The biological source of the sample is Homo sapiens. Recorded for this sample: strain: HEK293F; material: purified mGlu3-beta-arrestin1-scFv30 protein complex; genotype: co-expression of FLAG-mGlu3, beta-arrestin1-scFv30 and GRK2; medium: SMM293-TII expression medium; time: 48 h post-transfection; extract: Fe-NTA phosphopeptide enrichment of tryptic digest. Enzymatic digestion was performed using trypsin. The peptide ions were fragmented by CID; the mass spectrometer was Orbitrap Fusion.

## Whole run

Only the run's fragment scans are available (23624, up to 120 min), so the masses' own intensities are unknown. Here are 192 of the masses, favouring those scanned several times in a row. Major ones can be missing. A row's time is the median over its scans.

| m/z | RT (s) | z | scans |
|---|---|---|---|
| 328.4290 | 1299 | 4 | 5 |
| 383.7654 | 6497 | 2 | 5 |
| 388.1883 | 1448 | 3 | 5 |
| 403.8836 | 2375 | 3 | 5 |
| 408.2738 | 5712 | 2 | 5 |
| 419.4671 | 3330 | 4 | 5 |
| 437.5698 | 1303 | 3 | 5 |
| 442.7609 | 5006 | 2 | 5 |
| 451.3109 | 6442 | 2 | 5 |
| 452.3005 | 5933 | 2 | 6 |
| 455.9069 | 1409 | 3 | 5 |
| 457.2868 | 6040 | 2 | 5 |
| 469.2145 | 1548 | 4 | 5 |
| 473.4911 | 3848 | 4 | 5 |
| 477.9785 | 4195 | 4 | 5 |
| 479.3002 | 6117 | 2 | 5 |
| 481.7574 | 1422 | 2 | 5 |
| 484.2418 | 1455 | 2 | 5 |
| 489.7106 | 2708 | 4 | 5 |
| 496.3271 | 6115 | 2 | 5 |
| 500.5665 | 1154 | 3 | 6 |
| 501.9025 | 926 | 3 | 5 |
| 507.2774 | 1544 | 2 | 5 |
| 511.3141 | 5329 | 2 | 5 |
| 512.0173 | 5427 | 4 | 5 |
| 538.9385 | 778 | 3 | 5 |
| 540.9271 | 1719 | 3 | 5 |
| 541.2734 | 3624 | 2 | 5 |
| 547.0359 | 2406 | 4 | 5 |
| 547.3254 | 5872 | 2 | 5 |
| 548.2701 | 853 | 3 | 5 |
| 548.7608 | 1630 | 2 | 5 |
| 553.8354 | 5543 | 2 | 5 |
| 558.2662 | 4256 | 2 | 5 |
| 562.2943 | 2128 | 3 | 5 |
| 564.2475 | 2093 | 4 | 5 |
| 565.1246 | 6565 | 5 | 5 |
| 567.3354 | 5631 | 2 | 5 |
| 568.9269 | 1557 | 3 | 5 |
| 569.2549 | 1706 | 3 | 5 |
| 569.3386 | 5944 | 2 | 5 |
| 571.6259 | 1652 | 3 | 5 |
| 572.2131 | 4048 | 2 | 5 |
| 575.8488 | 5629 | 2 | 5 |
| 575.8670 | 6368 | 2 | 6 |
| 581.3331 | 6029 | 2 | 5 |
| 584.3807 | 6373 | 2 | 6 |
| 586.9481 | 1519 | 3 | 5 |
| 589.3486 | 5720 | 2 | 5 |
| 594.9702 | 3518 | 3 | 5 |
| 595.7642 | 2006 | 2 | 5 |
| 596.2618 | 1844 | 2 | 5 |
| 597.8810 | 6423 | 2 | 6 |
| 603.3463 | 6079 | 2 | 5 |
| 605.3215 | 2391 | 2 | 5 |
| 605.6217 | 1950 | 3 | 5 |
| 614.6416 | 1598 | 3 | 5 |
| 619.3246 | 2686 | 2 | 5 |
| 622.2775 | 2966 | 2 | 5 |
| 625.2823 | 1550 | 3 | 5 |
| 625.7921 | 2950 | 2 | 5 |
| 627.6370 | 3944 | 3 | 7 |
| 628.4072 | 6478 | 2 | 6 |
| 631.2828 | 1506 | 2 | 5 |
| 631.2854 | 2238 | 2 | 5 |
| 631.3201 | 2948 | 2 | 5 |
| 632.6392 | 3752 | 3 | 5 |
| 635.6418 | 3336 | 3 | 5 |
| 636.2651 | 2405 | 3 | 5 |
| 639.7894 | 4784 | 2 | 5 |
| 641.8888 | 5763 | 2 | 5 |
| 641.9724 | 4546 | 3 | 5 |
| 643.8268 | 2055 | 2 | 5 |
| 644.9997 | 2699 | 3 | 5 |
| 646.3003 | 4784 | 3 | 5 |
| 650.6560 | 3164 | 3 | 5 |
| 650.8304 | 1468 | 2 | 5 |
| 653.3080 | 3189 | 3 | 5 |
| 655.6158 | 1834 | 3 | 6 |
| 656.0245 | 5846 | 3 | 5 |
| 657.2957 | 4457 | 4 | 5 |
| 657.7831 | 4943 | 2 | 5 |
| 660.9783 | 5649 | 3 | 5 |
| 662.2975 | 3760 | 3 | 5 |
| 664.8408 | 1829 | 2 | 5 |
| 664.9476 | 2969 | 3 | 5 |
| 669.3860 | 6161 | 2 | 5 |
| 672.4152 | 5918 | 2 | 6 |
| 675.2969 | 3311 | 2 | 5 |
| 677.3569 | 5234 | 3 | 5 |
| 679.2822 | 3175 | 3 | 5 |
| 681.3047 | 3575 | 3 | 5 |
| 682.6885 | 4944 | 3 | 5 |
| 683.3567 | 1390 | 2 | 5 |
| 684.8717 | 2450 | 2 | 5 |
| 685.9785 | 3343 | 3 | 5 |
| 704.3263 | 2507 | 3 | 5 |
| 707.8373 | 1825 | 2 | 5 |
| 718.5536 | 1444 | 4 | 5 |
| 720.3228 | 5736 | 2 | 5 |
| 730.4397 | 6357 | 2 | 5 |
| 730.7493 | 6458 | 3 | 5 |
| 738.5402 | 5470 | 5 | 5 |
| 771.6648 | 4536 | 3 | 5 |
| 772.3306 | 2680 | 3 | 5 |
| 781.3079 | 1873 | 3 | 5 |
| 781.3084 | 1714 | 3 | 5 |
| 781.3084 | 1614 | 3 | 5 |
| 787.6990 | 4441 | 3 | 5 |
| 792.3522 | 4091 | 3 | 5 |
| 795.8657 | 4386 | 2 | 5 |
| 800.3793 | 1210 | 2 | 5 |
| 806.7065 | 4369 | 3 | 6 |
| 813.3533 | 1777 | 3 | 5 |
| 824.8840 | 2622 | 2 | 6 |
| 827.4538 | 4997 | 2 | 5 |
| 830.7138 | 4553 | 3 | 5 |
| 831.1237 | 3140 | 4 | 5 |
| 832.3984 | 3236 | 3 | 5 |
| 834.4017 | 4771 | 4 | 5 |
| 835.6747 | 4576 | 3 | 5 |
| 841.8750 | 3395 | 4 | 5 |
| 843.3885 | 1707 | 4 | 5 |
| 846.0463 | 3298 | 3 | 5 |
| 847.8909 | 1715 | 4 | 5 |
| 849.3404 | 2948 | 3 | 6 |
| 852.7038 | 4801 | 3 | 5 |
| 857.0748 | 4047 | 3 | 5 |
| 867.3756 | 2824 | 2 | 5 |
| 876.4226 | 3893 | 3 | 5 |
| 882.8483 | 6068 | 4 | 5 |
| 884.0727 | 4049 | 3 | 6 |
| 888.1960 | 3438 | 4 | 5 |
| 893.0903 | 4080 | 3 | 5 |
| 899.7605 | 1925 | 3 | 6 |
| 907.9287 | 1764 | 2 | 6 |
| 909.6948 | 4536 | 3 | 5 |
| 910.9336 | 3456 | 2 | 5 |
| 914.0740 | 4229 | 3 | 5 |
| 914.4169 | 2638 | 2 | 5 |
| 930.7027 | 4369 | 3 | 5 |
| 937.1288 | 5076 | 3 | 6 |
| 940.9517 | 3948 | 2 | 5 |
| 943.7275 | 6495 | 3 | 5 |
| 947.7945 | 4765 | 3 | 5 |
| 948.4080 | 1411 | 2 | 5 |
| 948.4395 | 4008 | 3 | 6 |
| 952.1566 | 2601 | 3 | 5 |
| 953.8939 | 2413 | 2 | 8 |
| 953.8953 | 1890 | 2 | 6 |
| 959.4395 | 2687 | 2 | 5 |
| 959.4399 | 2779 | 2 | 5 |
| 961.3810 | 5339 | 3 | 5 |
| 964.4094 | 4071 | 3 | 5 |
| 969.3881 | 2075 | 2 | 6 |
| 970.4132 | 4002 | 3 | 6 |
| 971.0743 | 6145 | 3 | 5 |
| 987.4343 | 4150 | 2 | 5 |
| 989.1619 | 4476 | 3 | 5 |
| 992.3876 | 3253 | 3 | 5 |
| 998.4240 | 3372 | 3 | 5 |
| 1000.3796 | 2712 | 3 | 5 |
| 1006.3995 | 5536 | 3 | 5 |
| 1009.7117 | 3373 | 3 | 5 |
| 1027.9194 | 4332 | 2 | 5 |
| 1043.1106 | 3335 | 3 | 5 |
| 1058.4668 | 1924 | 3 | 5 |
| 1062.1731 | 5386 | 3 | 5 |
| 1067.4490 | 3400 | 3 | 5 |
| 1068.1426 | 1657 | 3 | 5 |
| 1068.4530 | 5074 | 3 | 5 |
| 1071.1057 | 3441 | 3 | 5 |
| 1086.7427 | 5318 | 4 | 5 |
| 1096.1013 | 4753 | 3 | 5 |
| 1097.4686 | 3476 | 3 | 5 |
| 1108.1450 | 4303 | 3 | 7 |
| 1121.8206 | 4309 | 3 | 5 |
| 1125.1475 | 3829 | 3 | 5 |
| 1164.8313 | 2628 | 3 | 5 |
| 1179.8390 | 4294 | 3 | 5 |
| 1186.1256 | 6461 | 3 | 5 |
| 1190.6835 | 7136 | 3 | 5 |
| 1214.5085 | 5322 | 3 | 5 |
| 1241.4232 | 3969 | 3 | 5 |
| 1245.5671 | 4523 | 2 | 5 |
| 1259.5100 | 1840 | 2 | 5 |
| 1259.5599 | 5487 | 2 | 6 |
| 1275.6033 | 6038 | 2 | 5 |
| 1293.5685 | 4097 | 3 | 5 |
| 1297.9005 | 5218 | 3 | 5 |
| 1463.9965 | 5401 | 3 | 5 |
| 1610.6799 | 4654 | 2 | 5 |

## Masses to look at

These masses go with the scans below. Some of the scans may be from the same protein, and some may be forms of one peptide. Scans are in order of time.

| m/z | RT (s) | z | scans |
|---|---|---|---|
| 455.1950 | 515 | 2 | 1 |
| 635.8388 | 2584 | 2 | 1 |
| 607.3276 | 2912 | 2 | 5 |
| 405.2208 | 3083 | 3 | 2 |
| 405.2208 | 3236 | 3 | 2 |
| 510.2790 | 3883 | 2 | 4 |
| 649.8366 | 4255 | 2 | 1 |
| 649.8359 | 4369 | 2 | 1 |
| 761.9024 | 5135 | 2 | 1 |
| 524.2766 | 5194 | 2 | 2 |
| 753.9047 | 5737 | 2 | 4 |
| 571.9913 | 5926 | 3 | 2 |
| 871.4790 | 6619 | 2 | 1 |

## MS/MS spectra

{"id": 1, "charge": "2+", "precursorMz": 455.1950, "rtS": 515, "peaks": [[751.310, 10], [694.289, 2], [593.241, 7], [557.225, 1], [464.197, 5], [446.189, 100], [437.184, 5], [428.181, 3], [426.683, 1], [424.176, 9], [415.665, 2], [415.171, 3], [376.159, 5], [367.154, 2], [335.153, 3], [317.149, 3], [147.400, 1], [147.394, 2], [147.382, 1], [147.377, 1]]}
Fragment matches: y3 = 335.153, y4 = 464.197, y5 = 593.241, y6 = 694.289, y7 = 751.310, y7^2 = 376.159, y8^2 = 426.683, b4 = 317.149, b5 = 446.189, y7-18^2 = 367.154, b5-18 = 428.181, b6-18 = 557.225
Likeliest peptide: GTGTEECGR, 0.99
Protein: Metabotropic glutamate receptor 3 (GRM3, Q14832)

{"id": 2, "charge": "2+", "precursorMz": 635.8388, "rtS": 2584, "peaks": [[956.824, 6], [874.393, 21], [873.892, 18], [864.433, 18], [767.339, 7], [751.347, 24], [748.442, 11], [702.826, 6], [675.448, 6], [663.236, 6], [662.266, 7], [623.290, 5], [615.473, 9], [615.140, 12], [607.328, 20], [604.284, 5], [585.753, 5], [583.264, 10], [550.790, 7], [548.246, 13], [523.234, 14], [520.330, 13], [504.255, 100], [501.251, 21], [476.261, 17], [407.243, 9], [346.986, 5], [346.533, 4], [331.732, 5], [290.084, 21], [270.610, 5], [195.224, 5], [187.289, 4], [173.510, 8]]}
Fragment matches: y4 = 523.234, y6 = 751.347, y7 = 864.433, y8^2 = 501.251, y9^2 = 550.790, b4 = 407.243, b5 = 520.330, b7 = 748.442
Likeliest peptide: LGVHILDTC(cam)SR, 0.99
Protein: Metabotropic glutamate receptor 3 (GRM3, Q14832)

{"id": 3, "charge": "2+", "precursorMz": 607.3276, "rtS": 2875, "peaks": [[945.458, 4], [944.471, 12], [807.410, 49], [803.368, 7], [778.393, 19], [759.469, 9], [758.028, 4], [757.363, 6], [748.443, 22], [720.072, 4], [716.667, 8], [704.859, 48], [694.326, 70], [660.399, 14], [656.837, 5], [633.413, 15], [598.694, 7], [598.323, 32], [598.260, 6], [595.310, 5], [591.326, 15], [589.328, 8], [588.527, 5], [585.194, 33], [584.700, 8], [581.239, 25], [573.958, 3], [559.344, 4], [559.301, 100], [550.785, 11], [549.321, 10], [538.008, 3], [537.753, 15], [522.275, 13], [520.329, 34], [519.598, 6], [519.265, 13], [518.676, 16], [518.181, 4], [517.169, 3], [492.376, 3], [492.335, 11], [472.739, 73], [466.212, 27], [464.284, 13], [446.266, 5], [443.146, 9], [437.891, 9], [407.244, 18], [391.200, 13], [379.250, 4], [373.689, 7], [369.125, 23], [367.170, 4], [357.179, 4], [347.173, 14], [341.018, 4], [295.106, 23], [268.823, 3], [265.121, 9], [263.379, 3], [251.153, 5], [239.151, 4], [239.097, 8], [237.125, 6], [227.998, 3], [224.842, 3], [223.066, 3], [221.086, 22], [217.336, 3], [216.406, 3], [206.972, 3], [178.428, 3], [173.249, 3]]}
Compared with scan 2, the neutral mass is about 57.02 Da lighter. Recurring here: scan 2's b4, b5 and b7. Moved by the same mass, divided by the ion's charge: that scan's y4 to 466.212, y6 to 694.326, y7 to 807.410, y8^2 to 472.739, y9^2 to 522.275.
Fragment matches: y4 = 466.212, y5 = 581.239, y6 = 694.326, y7 = 807.410, y8 = 944.471, y8^2 = 472.739, y9^2 = 522.275, y10^2 = 550.785, b4 = 407.244, b5 = 520.329, b6 = 633.413, b7 = 748.443, a4 = 379.250, a5 = 492.335, prec-18^2 = 598.323
Likeliest peptide: LGVHILDTCSR, 0.99
Protein: Metabotropic glutamate receptor 3 (GRM3, Q14832)

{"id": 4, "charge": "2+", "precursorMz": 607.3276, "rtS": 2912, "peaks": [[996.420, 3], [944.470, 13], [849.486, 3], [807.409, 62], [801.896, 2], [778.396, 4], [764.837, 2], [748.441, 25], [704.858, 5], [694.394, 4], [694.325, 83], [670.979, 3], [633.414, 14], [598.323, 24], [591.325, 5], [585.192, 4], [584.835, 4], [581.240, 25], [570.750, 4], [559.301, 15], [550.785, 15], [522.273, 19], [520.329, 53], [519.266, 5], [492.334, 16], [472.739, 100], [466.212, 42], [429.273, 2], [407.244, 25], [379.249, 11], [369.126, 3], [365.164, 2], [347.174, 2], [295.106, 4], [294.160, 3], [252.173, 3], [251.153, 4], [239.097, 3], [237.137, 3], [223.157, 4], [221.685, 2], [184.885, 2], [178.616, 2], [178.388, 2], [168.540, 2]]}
Same precursor as scan 3. Recurring here: scan 3's y4, y5, y6, y7, y8, y8^2, y9^2 and y10^2.
Fragment matches: y3 = 365.164, y4 = 466.212, y5 = 581.240, y6 = 694.325, y7 = 807.409, y8 = 944.470, y8^2 = 472.739, y9^2 = 522.273, y10^2 = 550.785, b4 = 407.244, b5 = 520.329, b6 = 633.414, b7 = 748.441, b8 = 849.486, b3-18 = 252.173, a4 = 379.249, a5 = 492.334, prec-18^2 = 598.323, internal HI-28 = 223.157, internal VH = 237.137, internal HI = 251.153, internal GVH = 294.160
Likeliest peptide: LGVHILDTCSR, 0.99
Protein: Metabotropic glutamate receptor 3 (GRM3, Q14832)

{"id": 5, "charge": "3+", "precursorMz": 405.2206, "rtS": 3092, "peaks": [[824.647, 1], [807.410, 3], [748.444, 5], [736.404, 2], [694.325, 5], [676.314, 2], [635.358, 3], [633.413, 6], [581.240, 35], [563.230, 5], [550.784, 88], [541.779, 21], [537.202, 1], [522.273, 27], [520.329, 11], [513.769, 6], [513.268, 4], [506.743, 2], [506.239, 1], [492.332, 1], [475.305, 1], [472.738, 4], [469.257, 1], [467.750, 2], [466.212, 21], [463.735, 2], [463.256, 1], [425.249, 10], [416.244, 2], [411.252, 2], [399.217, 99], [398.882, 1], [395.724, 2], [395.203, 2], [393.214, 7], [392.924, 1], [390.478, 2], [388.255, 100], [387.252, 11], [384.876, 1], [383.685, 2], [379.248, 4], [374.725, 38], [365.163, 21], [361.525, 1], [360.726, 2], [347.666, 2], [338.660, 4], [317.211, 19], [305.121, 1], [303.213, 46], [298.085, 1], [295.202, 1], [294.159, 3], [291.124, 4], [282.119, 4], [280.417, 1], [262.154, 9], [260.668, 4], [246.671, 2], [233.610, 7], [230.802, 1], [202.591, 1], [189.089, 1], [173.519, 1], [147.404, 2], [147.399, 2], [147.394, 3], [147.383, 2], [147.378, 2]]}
Same neutral mass as scan 3, in a different charge state, but 4 min later. Recurring here: scan 3's b7, y4, y5, y6, y7, y8^2, y9^2 and y10^2.
Fragment matches: y2 = 262.154, y3 = 365.163, y4 = 466.212, y4^2 = 233.610, y5 = 581.240, y5^2 = 291.124, y6 = 694.325, y6^2 = 347.666, y7 = 807.410, y8^2 = 472.738, y9^2 = 522.273, y10^2 = 550.784, b5 = 520.329, b5^2 = 260.668, b6 = 633.413, b6^2 = 317.211, b7 = 748.444, b7^2 = 374.725, b8^2 = 425.249, y5-18 = 563.230, y5-18^2 = 282.119, y6-18 = 676.314, y6-18^2 = 338.660, y7-18^2 = 395.203, y8-18^2 = 463.735, y9-18^2 = 513.268, y10-18^2 = 541.779, b8-18^2 = 416.244, b9-18^2 = 467.750, a5 = 492.332, prec-18^3 = 399.217, internal GVH = 294.159
Likeliest peptide: LGVHILDTCSR, 0.99
Protein: Metabotropic glutamate receptor 3 (GRM3, Q14832)

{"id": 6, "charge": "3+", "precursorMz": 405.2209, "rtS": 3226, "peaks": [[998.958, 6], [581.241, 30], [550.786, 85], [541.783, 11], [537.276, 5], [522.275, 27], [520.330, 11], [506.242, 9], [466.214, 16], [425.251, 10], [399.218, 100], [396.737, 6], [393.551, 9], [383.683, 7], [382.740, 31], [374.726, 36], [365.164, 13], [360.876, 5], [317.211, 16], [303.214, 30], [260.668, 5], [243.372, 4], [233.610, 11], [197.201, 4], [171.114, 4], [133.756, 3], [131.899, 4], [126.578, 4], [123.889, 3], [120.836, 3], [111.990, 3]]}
The same neutral mass as scan 3, in a different charge state, but 6 min later. Recurring here: scan 3's b5, y4, y5, y9^2 and y10^2.
Fragment matches: y3 = 365.164, y4 = 466.214, y4^2 = 233.610, y5 = 581.241, y9^2 = 522.275, y10^2 = 550.786, b2 = 171.114, b5 = 520.330, b5^2 = 260.668, b6^2 = 317.211, b7^2 = 374.726, b8^2 = 425.251, y10-18^2 = 541.783, prec-18^3 = 399.218
Likeliest peptide: LGVHILDTCSR, 0.99
Protein: Metabotropic glutamate receptor 3 (GRM3, Q14832)

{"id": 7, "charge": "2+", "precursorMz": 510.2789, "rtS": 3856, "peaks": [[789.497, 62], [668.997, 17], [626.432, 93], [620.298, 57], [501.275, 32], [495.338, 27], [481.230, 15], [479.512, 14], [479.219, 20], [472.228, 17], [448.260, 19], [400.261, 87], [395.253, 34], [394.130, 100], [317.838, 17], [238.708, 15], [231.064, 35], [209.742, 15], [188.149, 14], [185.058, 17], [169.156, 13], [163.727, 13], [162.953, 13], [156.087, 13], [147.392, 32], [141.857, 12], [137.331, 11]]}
Fragment matches: y4 = 400.261, y6 = 626.432, y7 = 789.497, y7^2 = 395.253, b2 = 231.064, b3 = 394.130, b5 = 620.298, prec-18^2 = 501.275
Likeliest peptide: DDYLLPGVK, 0.90
Protein: Metabotropic glutamate receptor 3 (GRM3, Q14832)

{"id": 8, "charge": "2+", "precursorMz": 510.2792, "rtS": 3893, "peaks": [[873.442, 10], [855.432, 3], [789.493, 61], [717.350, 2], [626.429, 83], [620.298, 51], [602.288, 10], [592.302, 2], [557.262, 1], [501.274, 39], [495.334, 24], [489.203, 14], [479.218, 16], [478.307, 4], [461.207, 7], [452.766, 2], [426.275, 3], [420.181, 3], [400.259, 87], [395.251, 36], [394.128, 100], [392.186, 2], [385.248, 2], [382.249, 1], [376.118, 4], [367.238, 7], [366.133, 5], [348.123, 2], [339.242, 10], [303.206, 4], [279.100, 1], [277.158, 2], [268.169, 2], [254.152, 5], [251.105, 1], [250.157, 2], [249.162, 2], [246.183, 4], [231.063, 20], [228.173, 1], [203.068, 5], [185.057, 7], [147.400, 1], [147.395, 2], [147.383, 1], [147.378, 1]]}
The same precursor as scan 7. Recurring here: scan 7's b2, b3, b5, y4, y6, y7 and y7^2.
Fragment matches: y2 = 246.183, y3 = 303.206, y4 = 400.259, y6 = 626.429, y7 = 789.493, y7^2 = 395.251, y8^2 = 452.766, b2 = 231.063, b3 = 394.128, b5 = 620.298, b6 = 717.350, b8 = 873.442, y2-18 = 228.173, y4-18 = 382.249, b3-18 = 376.118, b4-18 = 489.203, b5-18 = 602.288, b8-18 = 855.432, a2 = 203.068, a3 = 366.133, a5 = 592.302, prec-18^2 = 501.274, internal YL-28 = 249.162, internal DY-28 = 251.105, internal PGV = 254.152, internal LPG = 268.169, internal YL = 277.158, internal DY = 279.100, internal LPGV = 367.238, internal DYL = 392.186
Likeliest peptide: DDYLLPGVK, 0.99
Protein: Metabotropic glutamate receptor 3 (GRM3, Q14832)

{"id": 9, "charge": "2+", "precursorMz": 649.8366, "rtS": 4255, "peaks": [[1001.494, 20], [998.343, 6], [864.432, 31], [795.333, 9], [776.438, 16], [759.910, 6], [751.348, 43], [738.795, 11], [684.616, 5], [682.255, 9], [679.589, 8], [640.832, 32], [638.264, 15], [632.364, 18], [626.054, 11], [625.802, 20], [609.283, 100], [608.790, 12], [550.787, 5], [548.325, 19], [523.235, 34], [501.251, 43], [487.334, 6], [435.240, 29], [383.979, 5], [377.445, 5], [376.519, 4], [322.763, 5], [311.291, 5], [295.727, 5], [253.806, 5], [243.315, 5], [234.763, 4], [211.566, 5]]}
Compared with scan 2, this peptide measures about 28.00 Da heavier. Shared peaks include scan 2's y4, y6, y7, y8^2 and y9^2. Shifted by that mass: scan 2's b4 to 435.240, b5 to 548.325, b7 to 776.438.
Fragment matches: y4 = 523.235, y5 = 638.264, y6 = 751.348, y7 = 864.432, y8 = 1001.494, y8^2 = 501.251, y9^2 = 550.787, b4 = 435.240, b5 = 548.325, b7 = 776.438, prec-18^2 = 640.832
Likeliest peptide: (fo)-LGVHILDTC(cam)SR, 0.85
Protein: Metabotropic glutamate receptor 3 (GRM3, Q14832)

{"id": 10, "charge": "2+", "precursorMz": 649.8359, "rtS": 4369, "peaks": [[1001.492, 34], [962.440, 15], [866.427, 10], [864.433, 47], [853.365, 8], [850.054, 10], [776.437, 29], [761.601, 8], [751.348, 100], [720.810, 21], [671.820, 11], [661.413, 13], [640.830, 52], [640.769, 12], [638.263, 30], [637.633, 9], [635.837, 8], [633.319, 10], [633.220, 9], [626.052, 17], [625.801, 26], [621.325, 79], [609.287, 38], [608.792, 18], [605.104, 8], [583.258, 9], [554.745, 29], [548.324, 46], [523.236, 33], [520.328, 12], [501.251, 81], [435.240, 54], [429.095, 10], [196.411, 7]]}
The same precursor as scan 9, but 2 min later. Shared peaks include scan 9's b5, b7, y4, y5, y6, y7, y8 and y8^2.
Fragment matches: y4 = 523.236, y5 = 638.263, y6 = 751.348, y7 = 864.433, y8 = 1001.492, y8^2 = 501.251, b4 = 435.240, b5 = 548.324, b6 = 661.413, b7 = 776.437, a5 = 520.328, prec-18^2 = 640.830
Likeliest peptide: (fo)-LGVHILDTC(cam)SR, 0.80
Protein: Metabotropic glutamate receptor 3 (GRM3, Q14832), if the peptide is right

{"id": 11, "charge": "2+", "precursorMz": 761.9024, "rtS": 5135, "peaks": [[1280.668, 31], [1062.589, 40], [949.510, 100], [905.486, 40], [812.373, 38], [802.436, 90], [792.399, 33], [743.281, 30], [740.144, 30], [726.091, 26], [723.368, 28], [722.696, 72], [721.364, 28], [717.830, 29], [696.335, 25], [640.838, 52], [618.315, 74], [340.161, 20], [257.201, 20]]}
Fragment matches: y5 = 618.315, y7 = 802.436, y8 = 949.510, y9 = 1062.589, y11 = 1280.668, y11^2 = 640.838, b6 = 721.364, b7 = 792.399, b8 = 905.486
Likeliest peptide: LEAM(ox)LFAIDEINK, 0.99
Protein: Metabotropic glutamate receptor 3 (GRM3, Q14832)

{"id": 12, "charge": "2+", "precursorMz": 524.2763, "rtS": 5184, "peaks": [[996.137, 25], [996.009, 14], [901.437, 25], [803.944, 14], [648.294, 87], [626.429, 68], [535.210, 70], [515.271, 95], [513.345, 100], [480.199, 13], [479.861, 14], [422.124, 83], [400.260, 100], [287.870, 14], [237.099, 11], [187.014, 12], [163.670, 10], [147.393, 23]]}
Compared with scan 8, this peptide measures about 27.99 Da heavier. Shared peaks include that scan's y4 and y6. Moved by the same mass: that scan's b3 to 422.124, b5 to 648.294, b8 to 901.437.
Fragment matches: y4 = 400.260, y5 = 513.345, y6 = 626.429, b3 = 422.124, b4 = 535.210, b5 = 648.294, b8 = 901.437, prec-18^2 = 515.271
Likeliest peptide: (fo)-DDYLLPGVK, 0.85
Protein: Metabotropic glutamate receptor 3 (GRM3, Q14832)

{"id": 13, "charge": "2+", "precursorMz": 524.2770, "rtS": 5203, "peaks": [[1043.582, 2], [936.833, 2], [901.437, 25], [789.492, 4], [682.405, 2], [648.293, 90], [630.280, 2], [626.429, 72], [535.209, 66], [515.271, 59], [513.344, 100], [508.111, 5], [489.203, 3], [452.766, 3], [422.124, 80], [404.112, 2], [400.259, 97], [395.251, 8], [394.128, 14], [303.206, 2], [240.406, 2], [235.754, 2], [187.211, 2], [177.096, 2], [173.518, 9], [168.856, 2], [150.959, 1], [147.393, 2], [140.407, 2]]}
The same precursor as scan 12 and at about the same time. Recurring here: that scan's b3, b4, b5, b8, y4, y5 and y6.
Fragment matches: y3 = 303.206, y4 = 400.259, y5 = 513.344, y6 = 626.429, y7 = 789.492, y7^2 = 395.251, y8^2 = 452.766, b3 = 422.124, b4 = 535.209, b5 = 648.293, b8 = 901.437, b3-18 = 404.112, b5-18 = 630.280, a3 = 394.128, prec-18^2 = 515.271
Likeliest peptide: (fo)-DDYLLPGVK, 0.90
Protein: Metabotropic glutamate receptor 3 (GRM3, Q14832)

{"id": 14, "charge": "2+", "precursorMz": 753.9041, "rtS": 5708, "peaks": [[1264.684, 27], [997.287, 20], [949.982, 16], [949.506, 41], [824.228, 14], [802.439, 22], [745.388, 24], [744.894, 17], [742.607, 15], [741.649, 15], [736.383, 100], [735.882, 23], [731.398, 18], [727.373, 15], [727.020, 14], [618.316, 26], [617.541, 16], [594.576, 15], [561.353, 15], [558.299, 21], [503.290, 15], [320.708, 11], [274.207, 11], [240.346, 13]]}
Against scan 11, the neutral mass is about 16.00 Da lighter. Shared peaks include scan 11's y5, y7 and y8. Shifted by that mass: scan 11's y11 to 1264.684.
Fragment matches: y4 = 503.290, y5 = 618.316, y6 = 731.398, y7 = 802.439, y8 = 949.506, y11 = 1264.684, b5 = 558.299, prec-18^2 = 744.894, prec-17^2 = 745.388
Likeliest peptide: LEAMLFAIDEINK, 0.99
Protein: Metabotropic glutamate receptor 3 (GRM3, Q14832)

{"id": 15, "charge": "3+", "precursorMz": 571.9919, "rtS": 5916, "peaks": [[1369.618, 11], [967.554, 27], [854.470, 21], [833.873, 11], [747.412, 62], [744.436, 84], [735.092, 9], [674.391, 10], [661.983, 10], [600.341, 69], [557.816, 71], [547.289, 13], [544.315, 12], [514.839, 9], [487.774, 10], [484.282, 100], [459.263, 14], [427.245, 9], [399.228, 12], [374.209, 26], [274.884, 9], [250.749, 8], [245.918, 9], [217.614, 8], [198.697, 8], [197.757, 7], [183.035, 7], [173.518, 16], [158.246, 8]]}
Fragment matches: y5 = 600.341, y6 = 747.412, y6^2 = 374.209, y8^2 = 459.263, y9^2 = 487.774, y10^2 = 544.315, b9 = 854.470, b10 = 967.554
Likeliest peptide: IEGDLVLGGLFPINEK, 0.90
Protein: Metabotropic glutamate receptor 3 (GRM3, Q14832)

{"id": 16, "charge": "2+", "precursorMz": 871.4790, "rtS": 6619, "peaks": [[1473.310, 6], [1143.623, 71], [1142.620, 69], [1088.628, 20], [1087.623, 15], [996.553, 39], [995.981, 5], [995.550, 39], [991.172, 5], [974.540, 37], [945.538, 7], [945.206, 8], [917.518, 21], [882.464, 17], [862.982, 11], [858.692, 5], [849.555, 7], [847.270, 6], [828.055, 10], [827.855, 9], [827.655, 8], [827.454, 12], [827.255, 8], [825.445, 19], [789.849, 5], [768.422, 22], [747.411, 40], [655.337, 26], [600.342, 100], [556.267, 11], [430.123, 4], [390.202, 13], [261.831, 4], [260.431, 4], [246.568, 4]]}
Against scan 15, the neutral mass is about 27.99 Da heavier. Shared peaks include that scan's y5 and y6. Shifted by that mass: scan 15's b9 to 882.464, b10 to 995.550.
Fragment matches: y3 = 390.202, y5 = 600.342, y6 = 747.411, y8 = 917.518, y9 = 974.540, y10 = 1087.623, b5 = 556.267, b6 = 655.337, b7 = 768.422, b8 = 825.445, b9 = 882.464, b10 = 995.550, b11 = 1142.620, b10 isotope = 996.553, b11 isotope = 1143.623
Likeliest peptide: (fo)-IEGDLVLGGLFPINEK, 0.80
Protein: Metabotropic glutamate receptor 3 (GRM3, Q14832), if the peptide is right

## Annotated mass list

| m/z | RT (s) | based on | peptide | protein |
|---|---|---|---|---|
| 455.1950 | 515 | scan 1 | GTGTEECGR | GRM3 |
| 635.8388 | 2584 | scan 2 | LGVHILDTC(cam)SR | GRM3 |
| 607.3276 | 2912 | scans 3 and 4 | LGVHILDTCSR | GRM3 |
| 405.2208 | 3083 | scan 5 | LGVHILDTCSR | GRM3 |
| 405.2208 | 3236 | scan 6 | LGVHILDTCSR | GRM3 |
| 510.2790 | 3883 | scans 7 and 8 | DDYLLPGVK | GRM3 |
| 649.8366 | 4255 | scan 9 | (fo)-LGVHILDTC(cam)SR | GRM3 |
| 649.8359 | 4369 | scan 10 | (fo)-LGVHILDTC(cam)SR (uncertain) | GRM3, if the peptide is right |
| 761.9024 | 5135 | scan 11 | LEAM(ox)LFAIDEINK | GRM3 |
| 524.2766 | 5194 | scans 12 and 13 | (fo)-DDYLLPGVK | GRM3 |
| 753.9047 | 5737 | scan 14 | LEAMLFAIDEINK | GRM3 |
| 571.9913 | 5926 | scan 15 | IEGDLVLGGLFPINEK | GRM3 |
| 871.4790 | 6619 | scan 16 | (fo)-IEGDLVLGGLFPINEK (uncertain) | GRM3, if the peptide is right |

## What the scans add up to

- Scans 1, 2, 3, 4, 5, 6, 7, 8, 9, 11, 12, 13, 14 and 15: 5 peptides of Metabotropic glutamate receptor 3 (GRM3, Q14832). These scans cover residues 35-59 and 69-101 of its 879 residues. Scans 10 and 16 may belong here too.